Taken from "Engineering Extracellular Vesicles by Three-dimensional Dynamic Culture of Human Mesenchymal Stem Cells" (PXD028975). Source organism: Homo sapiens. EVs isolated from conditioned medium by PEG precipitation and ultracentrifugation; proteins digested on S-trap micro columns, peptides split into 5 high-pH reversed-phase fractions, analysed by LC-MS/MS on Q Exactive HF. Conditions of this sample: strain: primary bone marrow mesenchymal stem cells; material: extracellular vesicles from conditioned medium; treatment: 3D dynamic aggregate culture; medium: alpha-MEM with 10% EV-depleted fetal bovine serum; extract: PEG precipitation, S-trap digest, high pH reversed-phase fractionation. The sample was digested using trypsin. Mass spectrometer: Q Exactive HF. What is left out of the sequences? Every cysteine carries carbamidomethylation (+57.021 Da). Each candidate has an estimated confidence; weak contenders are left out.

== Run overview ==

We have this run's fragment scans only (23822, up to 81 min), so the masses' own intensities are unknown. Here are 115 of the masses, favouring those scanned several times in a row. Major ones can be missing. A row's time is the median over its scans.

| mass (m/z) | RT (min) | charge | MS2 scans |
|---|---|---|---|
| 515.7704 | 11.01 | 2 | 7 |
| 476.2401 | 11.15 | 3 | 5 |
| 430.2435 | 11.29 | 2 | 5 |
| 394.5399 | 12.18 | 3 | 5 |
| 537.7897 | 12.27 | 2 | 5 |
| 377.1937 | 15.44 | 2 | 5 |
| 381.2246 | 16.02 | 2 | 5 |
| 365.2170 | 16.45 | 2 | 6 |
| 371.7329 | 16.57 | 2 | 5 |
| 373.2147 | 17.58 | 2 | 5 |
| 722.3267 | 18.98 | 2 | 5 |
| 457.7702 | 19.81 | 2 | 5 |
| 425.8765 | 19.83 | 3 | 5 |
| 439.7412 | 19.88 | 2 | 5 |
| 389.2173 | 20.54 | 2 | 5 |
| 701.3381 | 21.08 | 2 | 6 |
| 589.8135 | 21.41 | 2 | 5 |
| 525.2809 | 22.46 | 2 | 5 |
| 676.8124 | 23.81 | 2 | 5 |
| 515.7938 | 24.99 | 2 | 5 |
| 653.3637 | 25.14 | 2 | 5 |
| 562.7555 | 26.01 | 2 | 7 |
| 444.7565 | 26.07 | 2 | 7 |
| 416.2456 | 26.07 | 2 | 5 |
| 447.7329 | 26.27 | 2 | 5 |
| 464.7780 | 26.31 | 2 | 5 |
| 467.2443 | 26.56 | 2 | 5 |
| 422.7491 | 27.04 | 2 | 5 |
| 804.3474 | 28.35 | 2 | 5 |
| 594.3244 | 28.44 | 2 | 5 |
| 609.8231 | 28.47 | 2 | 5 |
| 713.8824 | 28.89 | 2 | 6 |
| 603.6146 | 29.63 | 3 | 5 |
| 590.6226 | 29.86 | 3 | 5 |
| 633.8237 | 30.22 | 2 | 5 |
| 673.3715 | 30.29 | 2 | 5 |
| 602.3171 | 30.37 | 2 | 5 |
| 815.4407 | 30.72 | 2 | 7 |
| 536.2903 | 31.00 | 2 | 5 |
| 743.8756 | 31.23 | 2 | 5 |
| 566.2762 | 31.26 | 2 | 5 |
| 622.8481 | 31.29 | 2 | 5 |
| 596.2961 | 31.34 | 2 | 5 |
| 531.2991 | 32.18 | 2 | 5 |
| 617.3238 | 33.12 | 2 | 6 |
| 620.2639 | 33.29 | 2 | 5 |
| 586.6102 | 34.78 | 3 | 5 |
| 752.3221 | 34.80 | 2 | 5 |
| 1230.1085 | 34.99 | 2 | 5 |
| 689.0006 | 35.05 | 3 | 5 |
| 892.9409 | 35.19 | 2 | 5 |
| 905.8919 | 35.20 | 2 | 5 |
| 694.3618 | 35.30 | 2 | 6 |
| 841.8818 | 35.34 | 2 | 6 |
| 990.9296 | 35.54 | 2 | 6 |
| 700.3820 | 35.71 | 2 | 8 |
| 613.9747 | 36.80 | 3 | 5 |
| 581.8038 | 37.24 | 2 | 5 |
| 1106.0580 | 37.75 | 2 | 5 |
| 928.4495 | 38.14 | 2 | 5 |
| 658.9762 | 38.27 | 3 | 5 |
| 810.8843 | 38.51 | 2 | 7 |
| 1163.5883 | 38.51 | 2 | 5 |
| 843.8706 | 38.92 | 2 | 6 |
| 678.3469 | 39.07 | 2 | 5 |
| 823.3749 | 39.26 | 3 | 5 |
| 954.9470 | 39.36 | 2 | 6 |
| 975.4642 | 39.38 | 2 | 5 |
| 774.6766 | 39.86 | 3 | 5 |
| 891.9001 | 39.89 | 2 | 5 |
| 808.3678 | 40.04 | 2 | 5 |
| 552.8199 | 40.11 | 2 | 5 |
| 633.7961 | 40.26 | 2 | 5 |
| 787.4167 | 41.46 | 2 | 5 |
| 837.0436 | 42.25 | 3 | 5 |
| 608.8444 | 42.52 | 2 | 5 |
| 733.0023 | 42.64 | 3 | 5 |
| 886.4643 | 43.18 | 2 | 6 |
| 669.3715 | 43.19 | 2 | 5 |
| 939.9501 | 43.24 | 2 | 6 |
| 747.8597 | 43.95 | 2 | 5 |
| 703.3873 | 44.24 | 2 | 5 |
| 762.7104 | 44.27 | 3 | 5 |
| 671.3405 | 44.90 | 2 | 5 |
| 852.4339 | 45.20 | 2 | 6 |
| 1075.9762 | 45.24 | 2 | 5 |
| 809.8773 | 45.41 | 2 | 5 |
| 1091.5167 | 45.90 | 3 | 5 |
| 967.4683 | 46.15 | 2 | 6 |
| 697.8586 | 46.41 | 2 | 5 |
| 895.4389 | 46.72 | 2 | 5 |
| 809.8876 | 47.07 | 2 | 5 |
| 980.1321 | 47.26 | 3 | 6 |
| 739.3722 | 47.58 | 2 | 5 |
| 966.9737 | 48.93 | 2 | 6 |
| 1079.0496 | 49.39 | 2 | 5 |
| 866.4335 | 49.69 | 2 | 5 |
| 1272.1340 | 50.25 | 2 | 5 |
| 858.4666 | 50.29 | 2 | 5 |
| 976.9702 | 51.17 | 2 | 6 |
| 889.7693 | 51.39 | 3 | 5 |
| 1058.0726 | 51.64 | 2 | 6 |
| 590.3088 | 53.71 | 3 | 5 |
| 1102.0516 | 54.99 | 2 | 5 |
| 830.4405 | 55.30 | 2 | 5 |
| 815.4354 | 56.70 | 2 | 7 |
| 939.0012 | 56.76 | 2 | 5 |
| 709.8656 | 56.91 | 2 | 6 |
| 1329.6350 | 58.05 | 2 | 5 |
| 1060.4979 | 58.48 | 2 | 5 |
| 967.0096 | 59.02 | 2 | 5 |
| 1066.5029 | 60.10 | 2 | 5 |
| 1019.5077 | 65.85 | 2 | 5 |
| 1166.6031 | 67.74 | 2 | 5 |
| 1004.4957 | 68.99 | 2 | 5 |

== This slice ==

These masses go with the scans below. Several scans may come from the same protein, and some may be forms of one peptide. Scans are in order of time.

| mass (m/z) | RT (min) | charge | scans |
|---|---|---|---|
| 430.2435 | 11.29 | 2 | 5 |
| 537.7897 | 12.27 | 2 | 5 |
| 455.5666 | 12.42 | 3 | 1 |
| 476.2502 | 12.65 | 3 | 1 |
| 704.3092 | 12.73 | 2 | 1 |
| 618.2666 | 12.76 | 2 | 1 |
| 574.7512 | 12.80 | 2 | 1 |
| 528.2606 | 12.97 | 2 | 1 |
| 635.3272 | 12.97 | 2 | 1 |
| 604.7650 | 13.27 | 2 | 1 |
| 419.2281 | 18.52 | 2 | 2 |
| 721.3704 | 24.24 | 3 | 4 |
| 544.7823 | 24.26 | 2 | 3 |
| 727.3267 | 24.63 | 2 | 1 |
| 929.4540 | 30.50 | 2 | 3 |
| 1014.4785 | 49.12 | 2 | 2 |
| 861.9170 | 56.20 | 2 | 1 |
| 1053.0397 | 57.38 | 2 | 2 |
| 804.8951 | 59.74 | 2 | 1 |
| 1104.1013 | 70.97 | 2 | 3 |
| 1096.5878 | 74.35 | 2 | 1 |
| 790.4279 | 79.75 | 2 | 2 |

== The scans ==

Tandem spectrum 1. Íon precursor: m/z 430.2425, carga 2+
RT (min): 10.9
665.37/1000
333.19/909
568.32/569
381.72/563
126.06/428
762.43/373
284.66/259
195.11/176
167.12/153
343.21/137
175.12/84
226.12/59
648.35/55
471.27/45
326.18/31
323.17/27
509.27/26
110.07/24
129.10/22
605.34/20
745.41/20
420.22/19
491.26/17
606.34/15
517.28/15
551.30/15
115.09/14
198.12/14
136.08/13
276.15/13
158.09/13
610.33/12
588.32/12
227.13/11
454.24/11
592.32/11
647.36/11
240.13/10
Matched peaks: 665.37 (y6) | 333.19 (y6(2+)) | 568.32 (y5) | 381.72 (y7(2+)) | 762.43 (y7) | 284.66 (y5(2+)) | 195.11 (b2) | 167.12 (a2) | 343.21 (y3) | 175.12 (y1) | 226.12 (int(PQ)) | 648.35 (y6-17) | 471.27 (y4) | 326.18 (y3-17) | 323.17 (int(PPQ)) | 745.41 (y7-17) | 420.22 (int(PPPQ)) | 491.26 (int(PPQPA)) | 517.28 (b5) | 551.30 (y5-17) | 198.12 (int(PQ-28)) | 276.15 (y5-17(2+)) | 158.09 (y1-17) | 588.32 (int(PPPQPA)) | 454.24 (y4-17)
ID: PPPPQPAR
Assignment confidence: very strong

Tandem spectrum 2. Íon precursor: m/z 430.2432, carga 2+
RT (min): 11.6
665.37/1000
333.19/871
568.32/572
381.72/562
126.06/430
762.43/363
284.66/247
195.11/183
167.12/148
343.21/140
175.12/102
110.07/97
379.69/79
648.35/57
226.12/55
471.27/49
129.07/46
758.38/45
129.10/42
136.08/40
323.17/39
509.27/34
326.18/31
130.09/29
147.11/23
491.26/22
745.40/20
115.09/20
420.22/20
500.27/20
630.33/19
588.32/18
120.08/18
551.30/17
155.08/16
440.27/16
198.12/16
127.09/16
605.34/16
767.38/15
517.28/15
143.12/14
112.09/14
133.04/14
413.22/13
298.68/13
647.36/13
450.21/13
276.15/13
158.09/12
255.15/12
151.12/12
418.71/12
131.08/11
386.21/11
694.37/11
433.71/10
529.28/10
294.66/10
The same precursor as scan 1. The peaks in common include scan 1's y3, y4, y5, y5(2+), y6, y6(2+), y7 and y7(2+).
Matched peaks: 665.37 (y6) | 333.19 (y6(2+)) | 568.32 (y5) | 381.72 (y7(2+)) | 762.43 (y7) | 284.66 (y5(2+)) | 195.11 (b2) | 167.12 (a2) | 343.21 (y3) | 175.12 (y1) | 648.35 (y6-17) | 226.12 (int(PQ)) | 471.27 (y4) | 323.17 (int(PPQ)) | 326.18 (y3-17) | 491.26 (int(PPQPA)) | 745.40 (y7-17) | 420.22 (int(PPPQ)) | 588.32 (int(PPPQPA)) | 551.30 (y5-17) | 198.12 (int(PQ-28)) | 517.28 (b5) | 112.09 (R-17 immonium) | 276.15 (y5-17(2+)) | 158.09 (y1-17)
ID: PPPPQPAR
Assignment confidence: very strong

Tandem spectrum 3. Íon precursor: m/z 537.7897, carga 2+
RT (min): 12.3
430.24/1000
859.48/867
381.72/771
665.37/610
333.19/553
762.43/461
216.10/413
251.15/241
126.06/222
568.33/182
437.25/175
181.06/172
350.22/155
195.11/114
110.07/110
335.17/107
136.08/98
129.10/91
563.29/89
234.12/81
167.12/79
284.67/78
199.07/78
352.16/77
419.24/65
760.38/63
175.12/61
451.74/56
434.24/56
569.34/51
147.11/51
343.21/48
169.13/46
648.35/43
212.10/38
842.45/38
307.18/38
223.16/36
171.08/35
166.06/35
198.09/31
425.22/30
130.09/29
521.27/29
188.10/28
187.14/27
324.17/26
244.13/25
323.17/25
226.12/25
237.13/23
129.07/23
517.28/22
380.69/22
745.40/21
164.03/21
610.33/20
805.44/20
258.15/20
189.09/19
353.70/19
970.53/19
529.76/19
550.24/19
Relative to scan 2, this peptide measures about 215.09 Da heavier. Recurring here: that scan's y1, y3, y5, y5(2+), y6, y6(2+), y7 and y7(2+).
Matched peaks: 430.24 (y8(2+)) | 859.48 (y8) | 381.72 (y7(2+)) | 665.37 (y6) | 333.19 (y6(2+)) | 762.43 (y7) | 216.10 (b2) | 568.33 (y5) | 195.11 (int(PP)) | 167.12 (int(PP-28)) | 284.67 (y5(2+)) | 199.07 (b2-17) | 175.12 (y1) | 343.21 (y3) | 648.35 (y6-17) | 842.45 (y8-17) | 198.09 (b2-18) | 188.10 (a2) | 323.17 (int(QPP)) | 226.12 (int(QP)) | 517.28 (int(PPPPQ)) | 745.40 (y7-17)
ID: SQPPPPQPAR
Assignment confidence: very strong

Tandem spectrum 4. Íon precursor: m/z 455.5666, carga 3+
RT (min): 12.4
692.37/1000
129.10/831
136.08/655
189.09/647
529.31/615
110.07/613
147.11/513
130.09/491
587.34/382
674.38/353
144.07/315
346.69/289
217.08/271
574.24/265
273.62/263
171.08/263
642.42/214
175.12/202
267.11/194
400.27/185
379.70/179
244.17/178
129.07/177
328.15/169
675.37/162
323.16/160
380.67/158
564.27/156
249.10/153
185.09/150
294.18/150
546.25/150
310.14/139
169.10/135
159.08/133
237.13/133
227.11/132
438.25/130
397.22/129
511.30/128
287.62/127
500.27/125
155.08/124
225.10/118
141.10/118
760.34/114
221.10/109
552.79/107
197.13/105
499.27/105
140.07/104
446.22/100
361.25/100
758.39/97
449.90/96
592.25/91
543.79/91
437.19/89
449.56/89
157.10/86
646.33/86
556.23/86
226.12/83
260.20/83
Matched peaks: 129.10 (y1-18) | 110.07 (H immonium) | 147.11 (y1) | 130.09 (y1-17) | 587.34 (y5) | 674.38 (y6) | 574.24 (b5-18) | 328.15 (int(PET)) | 380.67 (b7-18(2+)) | 294.18 (y5(2+)) | 310.14 (int(PET-18)) | 287.62 (b5-18(2+)) | 760.34 (b7-18) | 499.27 (y9(2+)) | 361.25 (y3) | 449.90 (precursor-17(3+)) | 592.25 (b5) | 449.56 (precursor-18(3+)) | 260.20 (y2)
ID: ETHSHVSPETIK
Assignment confidence: very strong

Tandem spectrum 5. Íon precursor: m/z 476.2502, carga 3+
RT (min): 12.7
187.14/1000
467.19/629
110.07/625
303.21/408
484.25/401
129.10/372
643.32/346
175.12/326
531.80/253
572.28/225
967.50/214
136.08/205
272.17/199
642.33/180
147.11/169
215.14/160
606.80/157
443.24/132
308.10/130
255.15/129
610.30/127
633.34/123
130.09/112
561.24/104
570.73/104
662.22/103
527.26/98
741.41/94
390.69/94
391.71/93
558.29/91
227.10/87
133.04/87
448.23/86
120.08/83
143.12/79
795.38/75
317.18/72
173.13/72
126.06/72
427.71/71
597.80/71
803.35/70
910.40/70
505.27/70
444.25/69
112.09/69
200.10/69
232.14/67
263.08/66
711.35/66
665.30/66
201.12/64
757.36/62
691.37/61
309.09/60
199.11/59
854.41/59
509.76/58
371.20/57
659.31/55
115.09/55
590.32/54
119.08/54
Matched peaks: 187.14 (a2) | 110.07 (H immonium) | 303.21 (y2) | 484.25 (y8(2+)) | 175.12 (y1) | 967.50 (y8) | 642.33 (y5) | 215.14 (b2) | 606.80 (y11(2+)) | 741.41 (y6) | 597.80 (y11-18(2+)) | 505.27 (y4) | 112.09 (R-17 immonium) | 371.20 (y6(2+))
ID: TLSGTPEVHSN[Deamidated]KR
Assignment confidence: very strong

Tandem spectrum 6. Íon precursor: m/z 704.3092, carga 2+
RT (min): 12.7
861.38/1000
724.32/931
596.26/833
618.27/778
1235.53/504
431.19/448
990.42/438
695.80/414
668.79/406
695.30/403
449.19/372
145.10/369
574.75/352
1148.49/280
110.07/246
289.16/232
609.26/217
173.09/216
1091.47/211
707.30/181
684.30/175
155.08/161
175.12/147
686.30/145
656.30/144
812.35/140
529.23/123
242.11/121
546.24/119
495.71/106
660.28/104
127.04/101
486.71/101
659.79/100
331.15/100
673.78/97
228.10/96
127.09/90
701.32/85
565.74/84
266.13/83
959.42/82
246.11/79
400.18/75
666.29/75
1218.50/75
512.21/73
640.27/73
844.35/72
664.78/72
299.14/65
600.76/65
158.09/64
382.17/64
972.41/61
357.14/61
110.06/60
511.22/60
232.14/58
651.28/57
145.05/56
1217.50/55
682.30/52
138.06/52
Matched peaks: 861.38 (y7) | 724.32 (y6) | 596.26 (y5) | 618.27 (y11(2+)) | 1235.53 (y11) | 431.19 (y7(2+)) | 990.42 (y8) | 695.80 (precursor-18(2+) M+1) | 668.79 (y12(2+)) | 695.30 (precursor-18(2+)) | 449.19 (y4) | 145.10 (a2) | 574.75 (y10(2+)) | 1148.49 (y10) | 110.07 (H immonium) | 289.16 (y3) | 609.26 (y11-18(2+)) | 173.09 (b2) | 1091.47 (y9) | 707.30 (y6-17) | 684.30 (b7) | 155.08 (b2-18) | 175.12 (y1) | 656.30 (a7) | 812.35 (b8) | 529.23 (b6-18) | 242.11 (b3-18) | 546.24 (y9(2+)) | 495.71 (y8(2+)) | 660.28 (y12-17(2+)) | 486.71 (y8-18(2+)) | 659.79 (y12-18(2+)) | 228.10 (int(TSG-18)) | 565.74 (y10-18(2+)) | 266.13 (int(HQ)) | 959.42 (b9) | 246.11 (int(TSG)) | 400.18 (b5-18) | 666.29 (b7-18) | 1218.50 (y11-17) | 844.35 (y7-17) | 299.14 (b4-18) | 158.09 (y1-17) | 972.41 (y8-18) | 232.14 (y2) | 1217.50 (y11-18)
ID: ATSGTEHQFCGGR
Assignment confidence: very strong

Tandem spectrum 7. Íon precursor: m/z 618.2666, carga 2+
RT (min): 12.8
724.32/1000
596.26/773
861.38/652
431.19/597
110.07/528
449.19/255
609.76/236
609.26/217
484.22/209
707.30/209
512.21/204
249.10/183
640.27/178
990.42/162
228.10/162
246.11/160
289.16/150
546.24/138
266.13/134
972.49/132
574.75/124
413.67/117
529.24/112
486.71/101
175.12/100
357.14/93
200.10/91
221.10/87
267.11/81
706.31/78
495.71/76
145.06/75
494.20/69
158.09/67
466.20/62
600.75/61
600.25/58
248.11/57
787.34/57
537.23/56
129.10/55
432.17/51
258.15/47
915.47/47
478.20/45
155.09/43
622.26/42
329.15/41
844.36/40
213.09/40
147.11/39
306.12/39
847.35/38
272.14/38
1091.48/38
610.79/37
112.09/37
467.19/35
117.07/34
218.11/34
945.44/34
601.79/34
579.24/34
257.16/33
Compared with scan 6, this peptide measures about 172.09 Da lighter. The peaks in common include that scan's y6, y7, y7(2+), y8, y8(2+), y9, y9(2+) and y10(2+). Shifted by that mass: that scan's b7 to 512.21 (b5 here), b8 to 640.27 (b6 here), b9 to 787.34 (b7 here).
Matched peaks: 724.32 (y6) | 596.26 (y5) | 861.38 (y7) | 431.19 (y7(2+)) | 110.07 (H immonium) | 449.19 (y4) | 609.76 (precursor-17(2+)) | 609.26 (precursor-18(2+)) | 484.22 (a5) | 707.30 (y6-17) | 512.21 (b5) | 249.10 (int(EH-18)) | 640.27 (b6) | 990.42 (y8) | 228.10 (b3-18) | 246.11 (b3) | 289.16 (y3) | 546.24 (y9(2+)) | 266.13 (int(HQ)) | 574.75 (y10(2+)) | 486.71 (y8-18(2+)) | 175.12 (y1) | 357.14 (b4-18) | 267.11 (int(EH)) | 495.71 (y8(2+)) | 145.06 (b2) | 494.20 (b5-18) | 158.09 (y1-17) | 787.34 (b7) | 537.23 (y9-18(2+)) | 622.26 (b6-18) | 844.36 (y7-17) | 272.14 (y3-17) | 1091.48 (y9) | 112.09 (R-17 immonium) | 117.07 (a2) | 218.11 (a3) | 579.24 (y5-17)
ID: SGTEHQFCGGR
Assignment confidence: very strong

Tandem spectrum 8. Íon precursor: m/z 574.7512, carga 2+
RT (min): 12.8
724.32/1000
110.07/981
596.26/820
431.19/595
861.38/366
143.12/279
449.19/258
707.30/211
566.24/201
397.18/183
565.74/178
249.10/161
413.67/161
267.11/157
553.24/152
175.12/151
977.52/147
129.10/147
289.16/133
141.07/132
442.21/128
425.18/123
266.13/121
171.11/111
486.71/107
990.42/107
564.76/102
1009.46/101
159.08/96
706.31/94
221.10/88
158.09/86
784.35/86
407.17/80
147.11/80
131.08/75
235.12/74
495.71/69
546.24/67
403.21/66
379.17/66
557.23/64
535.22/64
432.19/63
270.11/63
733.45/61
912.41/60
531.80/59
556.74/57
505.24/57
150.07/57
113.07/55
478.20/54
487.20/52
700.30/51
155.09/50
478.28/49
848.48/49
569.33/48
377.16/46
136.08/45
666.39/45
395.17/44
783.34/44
Compared with scan 7, the neutral mass is about 87.03 Da lighter. Shared peaks include that scan's y4, y5, y6, y7, y7(2+), y8, y8(2+) and y9(2+). Shifted by that mass: scan 7's b3 to 159.08 (b2 here), b5 to 425.18 (b4 here), b6 to 553.24 (b5 here), b7 to 700.30 (b6 here).
Matched peaks: 724.32 (y6) | 110.07 (H immonium) | 596.26 (y5) | 431.19 (y7(2+)) | 861.38 (y7) | 449.19 (y4) | 707.30 (y6-17) | 566.24 (precursor-17(2+)) | 397.18 (a4) | 565.74 (precursor-18(2+)) | 249.10 (int(EH-18)) | 267.11 (int(EH)) | 553.24 (b5) | 175.12 (y1) | 289.16 (y3) | 141.07 (b2-18) | 425.18 (b4) | 266.13 (int(HQ)) | 486.71 (y8-18(2+)) | 990.42 (y8) | 159.08 (b2) | 158.09 (y1-17) | 407.17 (b4-18) | 131.08 (a2) | 495.71 (y8(2+)) | 546.24 (y9(2+)) | 535.22 (b5-18) | 270.11 (b3-18) | 487.20 (y8-17(2+)) | 700.30 (b6) | 377.16 (int(EHQ-18)) | 395.17 (int(EHQ))
ID: GTEHQFCGGR
Assignment confidence: very strong

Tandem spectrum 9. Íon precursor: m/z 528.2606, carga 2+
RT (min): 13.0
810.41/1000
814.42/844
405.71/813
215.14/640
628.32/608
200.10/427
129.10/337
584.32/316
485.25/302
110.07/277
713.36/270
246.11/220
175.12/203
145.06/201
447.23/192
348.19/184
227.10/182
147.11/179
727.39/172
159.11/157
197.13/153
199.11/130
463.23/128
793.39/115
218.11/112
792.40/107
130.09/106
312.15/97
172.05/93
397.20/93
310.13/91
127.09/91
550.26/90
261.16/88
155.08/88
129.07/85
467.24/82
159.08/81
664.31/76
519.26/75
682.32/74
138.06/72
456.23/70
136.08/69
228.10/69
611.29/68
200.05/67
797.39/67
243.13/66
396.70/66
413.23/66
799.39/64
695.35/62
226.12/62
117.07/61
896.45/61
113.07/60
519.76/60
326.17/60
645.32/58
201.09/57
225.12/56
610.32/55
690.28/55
Matched peaks: 810.41 (y7) | 405.71 (y7(2+)) | 129.10 (y1-18) | 584.32 (y5) | 485.25 (y4) | 110.07 (H immonium) | 713.36 (y6) | 246.11 (b3) | 145.06 (b2) | 447.23 (y8-18(2+)) | 348.19 (y3) | 227.10 (int(PE)) | 147.11 (y1) | 199.11 (int(TP)) | 463.23 (int(PEVH)) | 793.39 (y7-17) | 218.11 (a3) | 792.40 (y7-18) | 130.09 (y1-17) | 397.20 (y7-17(2+)) | 550.26 (int(PEVHS)) | 261.16 (y2) | 467.24 (y4-18) | 159.08 (int(GT)) | 664.31 (int(PEVHSN)) | 519.26 (precursor-18(2+)) | 456.23 (y8(2+)) | 228.10 (b3-18) | 396.70 (y7-18(2+)) | 695.35 (y6-18) | 117.07 (a2) | 326.17 (int(PEV))
ID: SGTPEVHSNK
Assignment confidence: very strong

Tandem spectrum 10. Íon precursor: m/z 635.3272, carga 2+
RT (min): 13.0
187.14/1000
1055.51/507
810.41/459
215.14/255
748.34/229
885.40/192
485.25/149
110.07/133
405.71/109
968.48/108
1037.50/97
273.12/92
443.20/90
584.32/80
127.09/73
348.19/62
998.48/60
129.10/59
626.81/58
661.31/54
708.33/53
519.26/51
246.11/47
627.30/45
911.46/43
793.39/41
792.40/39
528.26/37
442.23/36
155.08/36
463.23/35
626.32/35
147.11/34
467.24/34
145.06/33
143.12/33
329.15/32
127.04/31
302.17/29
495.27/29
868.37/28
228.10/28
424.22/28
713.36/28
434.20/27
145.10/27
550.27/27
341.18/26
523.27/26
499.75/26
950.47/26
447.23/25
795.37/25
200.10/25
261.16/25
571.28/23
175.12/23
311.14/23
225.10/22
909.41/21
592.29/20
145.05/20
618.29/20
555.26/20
Compared with scan 9, this peptide measures about 214.13 Da heavier. Shared peaks include that scan's y1, y2, y3, y4, y5, y6, y7 and y7(2+).
Matched peaks: 187.14 (a2) | 1055.51 (y10) | 810.41 (y7) | 215.14 (b2) | 485.25 (y4) | 110.07 (H immonium) | 405.71 (y7(2+)) | 968.48 (y9) | 1037.50 (y10-18) | 584.32 (y5) | 348.19 (y3) | 129.10 (y1-18) | 519.26 (y10-18(2+)) | 246.11 (int(SGT)) | 911.46 (y8) | 793.39 (y7-17) | 792.40 (y7-18) | 528.26 (y10(2+)) | 442.23 (b5-18) | 463.23 (int(PEVH)) | 626.32 (precursor-18(2+)) | 147.11 (y1) | 467.24 (y4-18) | 145.06 (int(SG)) | 302.17 (b3) | 228.10 (int(SGT-18)) | 713.36 (y6) | 550.27 (int(PEVHS)) | 341.18 (b4-18) | 950.47 (y9-18) | 447.23 (y8-18(2+)) | 261.16 (y2) | 225.10 (int(HS))
ID: TLSGTPEVHSNK
Assignment confidence: very strong

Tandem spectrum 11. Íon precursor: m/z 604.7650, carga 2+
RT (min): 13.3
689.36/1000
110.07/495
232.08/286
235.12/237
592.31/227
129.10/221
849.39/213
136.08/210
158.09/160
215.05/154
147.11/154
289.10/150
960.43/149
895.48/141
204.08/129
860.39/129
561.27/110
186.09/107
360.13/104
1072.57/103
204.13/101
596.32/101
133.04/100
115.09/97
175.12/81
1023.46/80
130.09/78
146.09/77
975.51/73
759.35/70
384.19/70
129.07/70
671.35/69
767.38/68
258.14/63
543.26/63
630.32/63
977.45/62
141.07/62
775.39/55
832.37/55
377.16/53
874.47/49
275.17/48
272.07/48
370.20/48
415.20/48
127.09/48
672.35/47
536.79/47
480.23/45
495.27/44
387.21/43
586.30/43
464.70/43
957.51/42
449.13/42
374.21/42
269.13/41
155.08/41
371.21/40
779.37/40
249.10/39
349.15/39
Matched peaks: 689.36 (y6) | 232.08 (b2) | 592.31 (y5) | 129.10 (y1-18) | 849.39 (y7) | 136.08 (Y immonium) | 147.11 (y1) | 289.10 (int(CQ)) | 960.43 (y8-17) | 204.08 (a2) | 360.13 (b3) | 133.04 (C(cam) immonium) | 130.09 (y1-17) | 258.14 (y2-17) | 543.26 (int(PPGYQ)) | 977.45 (y8) | 832.37 (y7-17) | 275.17 (y2) | 415.20 (int(PPGY)) | 127.09 (int(PG-28)) | 449.13 (int(CQC)) | 155.08 (int(PG)) | 349.15 (int(GYQ))
ID: ACQCPPGYQK
Assignment confidence: very strong

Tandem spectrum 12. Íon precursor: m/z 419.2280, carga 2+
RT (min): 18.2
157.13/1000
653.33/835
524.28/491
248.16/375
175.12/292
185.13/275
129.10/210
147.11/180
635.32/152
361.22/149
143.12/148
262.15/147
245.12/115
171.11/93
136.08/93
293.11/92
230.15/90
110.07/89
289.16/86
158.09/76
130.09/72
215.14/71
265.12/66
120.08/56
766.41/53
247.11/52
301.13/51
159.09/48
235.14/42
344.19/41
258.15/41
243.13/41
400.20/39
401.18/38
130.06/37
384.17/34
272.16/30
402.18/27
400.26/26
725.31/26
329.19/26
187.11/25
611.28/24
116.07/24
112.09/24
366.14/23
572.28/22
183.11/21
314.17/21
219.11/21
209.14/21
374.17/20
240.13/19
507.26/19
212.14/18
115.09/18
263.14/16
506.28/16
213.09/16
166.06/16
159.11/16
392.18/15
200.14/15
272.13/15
Matched peaks: 157.13 (a2) | 653.33 (y5) | 524.28 (y4) | 175.12 (y1) | 185.13 (b2) | 635.32 (y5-18) | 361.22 (y3) | 262.15 (y2) | 245.12 (y2-17) | 136.08 (Y immonium) | 293.11 (int(EY)) | 158.09 (y1-17) | 215.14 (int(LE-28)) | 265.12 (int(EY-28)) | 766.41 (y6) | 235.14 (int(YV-28)) | 344.19 (y3-17) | 243.13 (int(LE)) | 187.11 (int(VS)) | 112.09 (R-17 immonium) | 314.17 (b3) | 374.17 (int(EYV-18)) | 507.26 (y4-17) | 263.14 (int(YV)) | 506.28 (y4-18) | 159.11 (int(VS-28)) | 392.18 (int(EYV))
ID: ALEYVSR
Assignment confidence: very strong

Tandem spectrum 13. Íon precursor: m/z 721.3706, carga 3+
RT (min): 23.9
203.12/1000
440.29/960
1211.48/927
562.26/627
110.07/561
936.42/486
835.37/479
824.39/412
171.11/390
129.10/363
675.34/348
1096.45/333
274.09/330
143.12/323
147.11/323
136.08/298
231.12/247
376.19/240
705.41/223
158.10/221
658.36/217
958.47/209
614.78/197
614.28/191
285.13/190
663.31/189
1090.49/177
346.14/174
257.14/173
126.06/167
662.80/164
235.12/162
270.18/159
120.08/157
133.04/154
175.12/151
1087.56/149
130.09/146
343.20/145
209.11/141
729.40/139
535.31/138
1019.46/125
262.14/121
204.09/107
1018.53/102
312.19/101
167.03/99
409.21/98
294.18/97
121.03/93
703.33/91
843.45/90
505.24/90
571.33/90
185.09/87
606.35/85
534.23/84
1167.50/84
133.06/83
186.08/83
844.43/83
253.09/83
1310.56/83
Matched peaks: 440.29 (y4) | 110.07 (H immonium) | 824.39 (y16-18(2+)) | 171.11 (b2) | 129.10 (y1-18) | 143.12 (a2) | 147.11 (y1) | 705.41 (b7) | 658.36 (y6) | 958.47 (y9) | 270.18 (b3) | 1087.56 (b11-18) | 130.09 (y1-17) | 729.40 (y7) | 1018.53 (b10) | 294.18 (int(PPV)) | 843.45 (y8) | 571.33 (y5)
ID: VAVVQHAPSESVDNASMPPVK
Assignment confidence: very strong

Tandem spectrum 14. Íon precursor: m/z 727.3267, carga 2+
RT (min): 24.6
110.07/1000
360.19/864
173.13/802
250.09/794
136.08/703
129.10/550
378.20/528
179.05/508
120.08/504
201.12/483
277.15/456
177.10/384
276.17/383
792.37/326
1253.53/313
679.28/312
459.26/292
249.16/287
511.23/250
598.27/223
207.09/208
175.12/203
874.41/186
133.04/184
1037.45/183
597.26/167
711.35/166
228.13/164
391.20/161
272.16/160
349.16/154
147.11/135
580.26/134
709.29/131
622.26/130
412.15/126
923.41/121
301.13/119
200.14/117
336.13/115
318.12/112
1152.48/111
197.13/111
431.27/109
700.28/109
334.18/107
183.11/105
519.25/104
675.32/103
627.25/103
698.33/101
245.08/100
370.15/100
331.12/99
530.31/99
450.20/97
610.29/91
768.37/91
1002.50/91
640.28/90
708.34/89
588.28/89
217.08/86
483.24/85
Matched peaks: 173.13 (a2) | 201.12 (b2) | 276.17 (y2) | 792.37 (y7) | 1253.53 (y11) | 679.28 (y6) | 175.12 (y1) | 133.04 (C(cam) immonium) | 1037.45 (y9) | 391.20 (y3) | 923.41 (y8) | 1152.48 (y10) | 183.11 (b2-18) | 519.25 (y5) | 331.12 (int(TDN))
ID: TVTDNMLCAGDTR
Assignment confidence: very strong

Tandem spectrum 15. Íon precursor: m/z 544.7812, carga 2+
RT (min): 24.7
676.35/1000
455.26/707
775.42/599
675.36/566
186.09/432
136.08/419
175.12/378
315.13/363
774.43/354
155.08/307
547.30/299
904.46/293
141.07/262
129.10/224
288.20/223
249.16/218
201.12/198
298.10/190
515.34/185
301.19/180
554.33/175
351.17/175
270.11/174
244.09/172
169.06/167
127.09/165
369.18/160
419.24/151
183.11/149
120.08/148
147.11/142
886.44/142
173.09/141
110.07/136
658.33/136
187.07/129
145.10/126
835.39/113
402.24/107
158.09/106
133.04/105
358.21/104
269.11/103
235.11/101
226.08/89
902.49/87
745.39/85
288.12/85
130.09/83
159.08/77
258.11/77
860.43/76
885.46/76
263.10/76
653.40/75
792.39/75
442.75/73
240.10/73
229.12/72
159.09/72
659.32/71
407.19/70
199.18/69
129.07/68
Matched peaks: 675.36 (y5) | 175.12 (y1) | 315.13 (b3) | 774.43 (y6) | 288.20 (y2) | 298.10 (b3-17) | 515.34 (y4) | 169.06 (b2-18) | 658.33 (y5-17) | 187.07 (b2) | 402.24 (y3) | 158.09 (y1-17) | 133.04 (C(cam) immonium) | 902.49 (y7) | 159.08 (a2) | 885.46 (y7-17)
ID: ADQVCINLR
Assignment confidence: very strong
Looks chimeric with: ATDFVVPGPGK, charge 2, m/z 544.29; its peaks: 147.11 (y1) | 173.09 (b2) | 288.12 (b3) | 301.19 (y3) | 358.21 (y4) | 455.26 (y5) | 554.33 (y6) | 653.40 (y7)

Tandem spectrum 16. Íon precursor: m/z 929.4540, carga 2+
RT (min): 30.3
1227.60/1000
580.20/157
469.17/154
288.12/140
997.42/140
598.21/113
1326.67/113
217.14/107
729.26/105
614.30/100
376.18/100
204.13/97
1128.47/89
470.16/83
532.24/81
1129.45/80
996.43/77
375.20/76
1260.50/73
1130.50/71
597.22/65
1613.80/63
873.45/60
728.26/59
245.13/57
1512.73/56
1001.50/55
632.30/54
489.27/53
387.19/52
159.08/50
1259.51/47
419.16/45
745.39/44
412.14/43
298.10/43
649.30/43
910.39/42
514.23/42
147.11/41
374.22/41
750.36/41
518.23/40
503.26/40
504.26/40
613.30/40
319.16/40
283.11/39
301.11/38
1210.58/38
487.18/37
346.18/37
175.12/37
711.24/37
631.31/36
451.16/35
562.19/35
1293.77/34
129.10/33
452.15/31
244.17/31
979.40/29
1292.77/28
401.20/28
Matched peaks: 1227.60 (y10) | 288.12 (int(TGE)) | 1326.67 (y11) | 217.14 (a2) | 614.30 (y10(2+)) | 532.24 (b5) | 873.45 (y7) | 245.13 (b2) | 1512.73 (y13) | 1001.50 (y8) | 632.30 (y5) | 387.19 (int(TGEV)) | 159.08 (int(TG)) | 745.39 (y6) | 514.23 (b5-18) | 374.22 (y3) | 503.26 (y4) | 613.30 (b6-18) | 1210.58 (y10-17) | 346.18 (b3) | 175.12 (y1) | 631.31 (b6) | 401.20 (int(LTGE))
ID: MLTGEVPEQQLEEAQR
Assignment confidence: very strong

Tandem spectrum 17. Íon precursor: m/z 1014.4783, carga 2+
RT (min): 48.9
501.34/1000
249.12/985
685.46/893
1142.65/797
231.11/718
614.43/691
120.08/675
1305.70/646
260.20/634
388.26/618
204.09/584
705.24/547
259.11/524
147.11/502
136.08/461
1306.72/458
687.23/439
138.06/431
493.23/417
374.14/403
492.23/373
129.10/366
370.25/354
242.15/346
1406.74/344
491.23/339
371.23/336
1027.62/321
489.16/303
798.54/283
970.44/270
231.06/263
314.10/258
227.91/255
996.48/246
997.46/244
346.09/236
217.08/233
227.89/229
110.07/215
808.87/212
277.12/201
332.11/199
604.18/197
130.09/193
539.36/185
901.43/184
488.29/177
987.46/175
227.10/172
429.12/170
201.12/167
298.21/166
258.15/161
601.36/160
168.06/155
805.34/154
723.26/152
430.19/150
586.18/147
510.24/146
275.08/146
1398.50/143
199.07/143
Matched peaks: 501.34 (y4) | 249.12 (a2) | 685.46 (y6) | 1142.65 (y10) | 614.43 (y5) | 120.08 (F immonium) | 1305.70 (y11) | 260.20 (y2) | 388.26 (y3) | 705.24 (b6-18) | 259.11 (b2-18) | 147.11 (y1) | 136.08 (Y immonium) | 374.14 (b3-18) | 129.10 (y1-18) | 370.25 (y3-18) | 242.15 (int(LQ)) | 1406.74 (y12) | 371.23 (y3-17) | 1027.62 (y9) | 489.16 (b4-18) | 798.54 (y7) | 231.06 (int(DD)) | 314.10 (int(DDT-18)) | 346.09 (int(DDD)) | 217.08 (int(DT)) | 277.12 (b2) | 332.11 (int(DDT)) | 604.18 (b5-18) | 130.09 (y1-17) | 298.21 (int(IAL)) | 723.26 (b6)
ID: EFDDDTYDNDIALLQLK
Assignment confidence: very strong

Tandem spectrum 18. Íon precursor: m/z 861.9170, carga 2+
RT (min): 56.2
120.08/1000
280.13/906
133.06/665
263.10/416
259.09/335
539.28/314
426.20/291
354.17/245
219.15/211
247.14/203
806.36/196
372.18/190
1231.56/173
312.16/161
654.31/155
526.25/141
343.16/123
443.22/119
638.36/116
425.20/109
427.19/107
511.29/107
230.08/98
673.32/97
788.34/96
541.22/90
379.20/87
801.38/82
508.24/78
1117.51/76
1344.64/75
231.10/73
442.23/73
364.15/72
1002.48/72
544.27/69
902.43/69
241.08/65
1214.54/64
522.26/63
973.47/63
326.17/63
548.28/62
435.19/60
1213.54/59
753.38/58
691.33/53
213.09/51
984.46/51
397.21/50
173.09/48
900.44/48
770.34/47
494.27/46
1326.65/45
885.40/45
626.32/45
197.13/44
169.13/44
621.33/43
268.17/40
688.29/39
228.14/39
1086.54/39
Matched peaks: 120.08 (F immonium) | 280.13 (y2) | 133.06 (y1) | 263.10 (y2-17) | 259.09 (b2) | 539.28 (int(PVDNI)) | 426.20 (int(PVDN)) | 354.17 (b3-18) | 219.15 (int(VF-28)) | 247.14 (int(VF)) | 806.36 (b7) | 372.18 (b3) | 1231.56 (b11) | 312.16 (int(DPV)) | 526.25 (b5-18) | 343.16 (int(DNI)) | 443.22 (b4) | 638.36 (int(PVDNIV)) | 425.20 (b4-18) | 427.19 (int(DPVD)) | 230.08 (int(DN)) | 673.32 (b6-18) | 788.34 (b7-18) | 379.20 (y3) | 1117.51 (b10) | 1344.64 (b12) | 231.10 (a2) | 442.23 (int(VDNI)) | 364.15 (int(TFD)) | 1002.48 (b9) | 544.27 (b5) | 241.08 (b2-18) | 1214.54 (b11-17) | 435.19 (int(ATFD)) | 1213.54 (b11-18) | 691.33 (b6) | 213.09 (int(DP)) | 984.46 (b9-18) | 173.09 (int(AT)) | 900.44 (y8-17) | 1326.65 (b12-18) | 885.40 (b8-18) | 197.13 (int(PV)) | 169.13 (int(PV-28)) | 228.14 (int(NI))
ID: EELATFDPVDNIVFN
Assignment confidence: very strong

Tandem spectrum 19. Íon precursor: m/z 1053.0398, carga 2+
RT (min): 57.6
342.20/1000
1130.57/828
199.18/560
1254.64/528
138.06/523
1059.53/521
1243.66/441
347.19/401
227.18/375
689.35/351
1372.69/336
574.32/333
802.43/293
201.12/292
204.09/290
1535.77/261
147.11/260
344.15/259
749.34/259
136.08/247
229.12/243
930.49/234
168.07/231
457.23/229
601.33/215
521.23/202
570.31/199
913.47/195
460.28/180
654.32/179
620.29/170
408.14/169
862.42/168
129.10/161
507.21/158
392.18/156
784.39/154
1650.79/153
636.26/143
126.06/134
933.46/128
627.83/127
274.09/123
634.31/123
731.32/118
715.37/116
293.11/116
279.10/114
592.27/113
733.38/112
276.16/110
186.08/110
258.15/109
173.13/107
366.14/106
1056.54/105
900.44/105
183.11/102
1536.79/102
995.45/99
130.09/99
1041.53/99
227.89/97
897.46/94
Matched peaks: 342.20 (b3) | 1130.57 (y10) | 199.18 (a2) | 1059.53 (y9) | 1243.66 (y11) | 347.19 (y3) | 227.18 (b2) | 689.35 (y6) | 1372.69 (y12) | 574.32 (y5) | 802.43 (y7) | 201.12 (int(LD-28)) | 1535.77 (y13) | 147.11 (y1) | 344.15 (int(DLD)) | 136.08 (Y immonium) | 229.12 (int(LD)) | 930.49 (y8) | 457.23 (int(LDLD)) | 521.23 (int(LDYE)) | 570.31 (b5) | 913.47 (y8-17) | 460.28 (y4) | 408.14 (int(DYE)) | 862.42 (b7) | 129.10 (y1-18) | 507.21 (int(DLDY)) | 392.18 (int(LDY)) | 1650.79 (y14) | 715.37 (b6-18) | 293.11 (int(YE)) | 279.10 (int(DY)) | 733.38 (b6) | 276.16 (y2) | 258.15 (y2-18) | 130.09 (y1-17) | 1041.53 (y9-18)
ID: LLDLDYELAEQLDNIAEK
Assignment confidence: very strong

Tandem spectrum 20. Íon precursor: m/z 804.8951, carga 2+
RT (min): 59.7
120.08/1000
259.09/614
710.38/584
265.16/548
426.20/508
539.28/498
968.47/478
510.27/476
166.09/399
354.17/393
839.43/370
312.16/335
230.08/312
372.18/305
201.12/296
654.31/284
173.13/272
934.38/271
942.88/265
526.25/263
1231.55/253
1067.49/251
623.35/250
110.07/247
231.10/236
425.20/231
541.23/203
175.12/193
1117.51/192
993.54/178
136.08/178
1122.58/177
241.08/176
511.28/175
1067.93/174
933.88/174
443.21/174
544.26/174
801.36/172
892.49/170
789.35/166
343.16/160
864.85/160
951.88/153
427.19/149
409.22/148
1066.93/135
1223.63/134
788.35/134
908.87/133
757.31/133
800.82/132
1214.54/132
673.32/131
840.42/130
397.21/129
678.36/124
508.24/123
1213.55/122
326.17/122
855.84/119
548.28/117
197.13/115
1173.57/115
Compared with scan 18, the neutral mass is about 114.04 Da lighter. Shared peaks include scan 18's b2, b3, b4, b5, b10 and b11. Moved by the same mass: scan 18's y2 to 166.09 (y1 here), y3 to 265.16 (y2 here).
Matched peaks: 120.08 (F immonium) | 259.09 (b2) | 265.16 (y2) | 426.20 (int(PVDN)) | 539.28 (int(PVDNI)) | 166.09 (y1) | 354.17 (b3-18) | 312.16 (int(DPV)) | 372.18 (b3) | 526.25 (b5-18) | 1231.55 (b11) | 231.10 (a2) | 425.20 (b4-18) | 1117.51 (b10) | 241.08 (b2-18) | 443.21 (b4) | 544.26 (b5) | 343.16 (int(DNI)) | 788.35 (b7-18) | 1214.54 (b11-18 M+1) | 673.32 (b6-18) | 1213.55 (b11-18)
ID: EELATFDPVDNIVF
Assignment confidence: very strong

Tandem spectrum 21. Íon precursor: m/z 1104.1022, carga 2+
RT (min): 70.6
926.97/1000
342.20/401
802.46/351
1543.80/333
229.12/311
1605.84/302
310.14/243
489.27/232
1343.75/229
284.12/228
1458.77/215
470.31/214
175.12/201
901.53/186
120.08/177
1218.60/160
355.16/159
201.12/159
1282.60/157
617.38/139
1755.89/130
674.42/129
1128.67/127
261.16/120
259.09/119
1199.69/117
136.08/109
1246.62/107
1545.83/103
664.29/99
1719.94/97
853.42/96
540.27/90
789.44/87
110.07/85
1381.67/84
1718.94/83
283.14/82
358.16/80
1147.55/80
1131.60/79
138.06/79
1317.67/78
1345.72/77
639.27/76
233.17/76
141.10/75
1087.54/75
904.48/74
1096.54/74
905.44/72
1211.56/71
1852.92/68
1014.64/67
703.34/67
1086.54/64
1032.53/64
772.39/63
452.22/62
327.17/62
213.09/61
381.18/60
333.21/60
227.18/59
Matched peaks: 342.20 (b3) | 802.46 (y7) | 229.12 (b2) | 1605.84 (y15) | 489.27 (b4) | 1343.75 (y13) | 1458.77 (y14) | 470.31 (y4) | 175.12 (y1) | 901.53 (y8) | 120.08 (F immonium) | 201.12 (a2) | 617.38 (y5) | 1128.67 (y10) | 1199.69 (y11) | 1719.94 (y16 M+1) | 1718.94 (y16)
ID: DILFLFDGSANLVGQFPVVR
Assignment confidence: very strong

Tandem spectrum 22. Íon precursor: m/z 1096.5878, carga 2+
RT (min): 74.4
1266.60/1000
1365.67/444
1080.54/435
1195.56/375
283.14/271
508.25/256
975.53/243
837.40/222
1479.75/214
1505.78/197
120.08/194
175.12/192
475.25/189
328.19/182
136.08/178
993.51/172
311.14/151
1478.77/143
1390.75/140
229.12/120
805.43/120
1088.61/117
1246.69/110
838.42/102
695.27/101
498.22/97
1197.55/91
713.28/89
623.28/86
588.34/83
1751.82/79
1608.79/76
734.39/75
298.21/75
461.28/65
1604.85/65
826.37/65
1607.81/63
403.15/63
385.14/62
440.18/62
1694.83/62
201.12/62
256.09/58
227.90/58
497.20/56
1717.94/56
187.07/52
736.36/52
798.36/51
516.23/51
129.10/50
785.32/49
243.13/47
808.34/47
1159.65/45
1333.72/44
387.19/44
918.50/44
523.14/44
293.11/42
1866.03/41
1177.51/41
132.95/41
Matched peaks: 975.53 (y9) | 1505.78 (y15) | 120.08 (F immonium) | 175.12 (y1) | 475.25 (b4) | 328.19 (b3) | 1390.75 (y14) | 229.12 (b2) | 805.43 (y7) | 1088.61 (y10) | 1246.69 (y12) | 588.34 (b5) | 734.39 (y6) | 1604.85 (y16) | 201.12 (a2) | 1717.94 (y17) | 1159.65 (y11) | 1333.72 (y13) | 918.50 (y8)
ID: DIVFLVDGSSALGLANFNAIR
Assignment confidence: very strong
Looks chimeric with: FYEGSELVADSGVTIDTTMR, charge 2, m/z 1096.01; its peaks: 311.14 (b2) | 440.18 (b3) | 508.25 (y4) | 623.28 (y5) | 713.28 (b6) | 826.37 (b7) | 993.51 (y9) | 1080.54 (y10) | 1195.56 (y11) | 1266.60 (y12) | 1365.67 (y13) | 1694.83 (y16)

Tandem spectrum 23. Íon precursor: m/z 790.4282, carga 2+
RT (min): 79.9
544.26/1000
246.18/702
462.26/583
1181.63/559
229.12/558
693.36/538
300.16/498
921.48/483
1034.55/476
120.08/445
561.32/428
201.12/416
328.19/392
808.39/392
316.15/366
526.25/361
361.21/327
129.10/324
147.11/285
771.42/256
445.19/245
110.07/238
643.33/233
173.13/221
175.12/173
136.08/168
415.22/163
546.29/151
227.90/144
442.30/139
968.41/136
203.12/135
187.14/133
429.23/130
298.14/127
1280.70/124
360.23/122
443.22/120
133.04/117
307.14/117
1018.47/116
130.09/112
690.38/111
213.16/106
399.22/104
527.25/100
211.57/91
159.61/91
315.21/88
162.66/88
Matched peaks: 1181.63 (y10) | 693.36 (y6) | 300.16 (b3) | 921.48 (y8) | 1034.55 (y9) | 120.08 (F immonium) | 328.19 (int(DIV)) | 808.39 (y7) | 175.12 (y1) | 546.29 (b5) | 1280.70 (y11) | 360.23 (int(IVF)) | 399.22 (b4)
ID: ADIVFLLDGSINFR
Assignment confidence: very strong

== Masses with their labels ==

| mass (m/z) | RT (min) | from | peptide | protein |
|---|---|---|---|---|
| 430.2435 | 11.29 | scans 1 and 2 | PPPPQPAR | COL6A3 |
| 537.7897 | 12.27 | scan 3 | SQPPPPQPAR | COL6A3 |
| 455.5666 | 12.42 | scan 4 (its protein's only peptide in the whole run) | ETHSHVSPETIK | RASGRP2 (rests on one peptide) |
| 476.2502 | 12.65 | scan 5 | TLSGTPEVHSN[Deamidated]KR | COL6A3 |
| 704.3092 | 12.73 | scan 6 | ATSGTEHQFCGGR | PCOLCE |
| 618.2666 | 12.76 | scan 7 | SGTEHQFCGGR | PCOLCE |
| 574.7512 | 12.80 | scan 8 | GTEHQFCGGR | PCOLCE |
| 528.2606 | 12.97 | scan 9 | SGTPEVHSNK | COL6A3 |
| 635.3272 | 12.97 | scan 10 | TLSGTPEVHSNK | COL6A3 |
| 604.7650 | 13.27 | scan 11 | ACQCPPGYQK | EFEMP1 |
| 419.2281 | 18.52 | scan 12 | ALEYVSR | COL6A3 |
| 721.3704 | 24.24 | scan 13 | VAVVQHAPSESVDNASMPPVK | COL6A3 |
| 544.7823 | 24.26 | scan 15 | ADQVCINLR | EFEMP1 |
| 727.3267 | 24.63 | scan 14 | TVTDNMLCAGDTR | PLAT |
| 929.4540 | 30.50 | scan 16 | MLTGEVPEQQLEEAQR | COL6A3 |
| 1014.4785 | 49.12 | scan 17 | EFDDDTYDNDIALLQLK | PLAT |
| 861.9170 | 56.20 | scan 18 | EELATFDPVDNIVFN | APOM |
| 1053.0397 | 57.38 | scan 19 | LLDLDYELAEQLDNIAEK | COL6A3 |
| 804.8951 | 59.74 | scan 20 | EELATFDPVDNIVF | APOM |
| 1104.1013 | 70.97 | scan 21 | DILFLFDGSANLVGQFPVVR | COL6A3 |
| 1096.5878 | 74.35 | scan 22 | DIVFLVDGSSALGLANFNAIR | COL6A3 |
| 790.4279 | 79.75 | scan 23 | ADIVFLLDGSINFR | COL6A3 |

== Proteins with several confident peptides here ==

- Scans 1, 2, 3, 5, 9, 10, 12, 13, 16, 19, 21, 22 and 23: 12 peptides of Collagen alpha-3(VI) chain (COL6A3, P12111). These scans cover residues 445-465, 626-638, 837-856, 1315-1321, 1638-1651, 2010-2027, 2664-2684, 2742-2757 and 3079-3088 of its 3177 residues.
- Scans 6, 7 and 8: 3 peptides of Procollagen C-endopeptidase enhancer 1 (PCOLCE, Q15113). These scans cover residues 150-162 of its 449 residues.
- Scans 11 and 15: 2 peptides of EGF-containing fibulin-like extracellular matrix protein 1 (EFEMP1, Q12805). These scans cover residues 186-194 and 198-207 of its 493 residues.
- Scans 14 and 17: 2 peptides of Tissue-type plasminogen activator (PLAT, P00750). These scans cover residues 397-413 and 485-497 of its 562 residues.
- Scans 18 and 20: 2 peptides of Apolipoprotein M (APOM, O95445). These scans cover residues 58-72 of its 188 residues.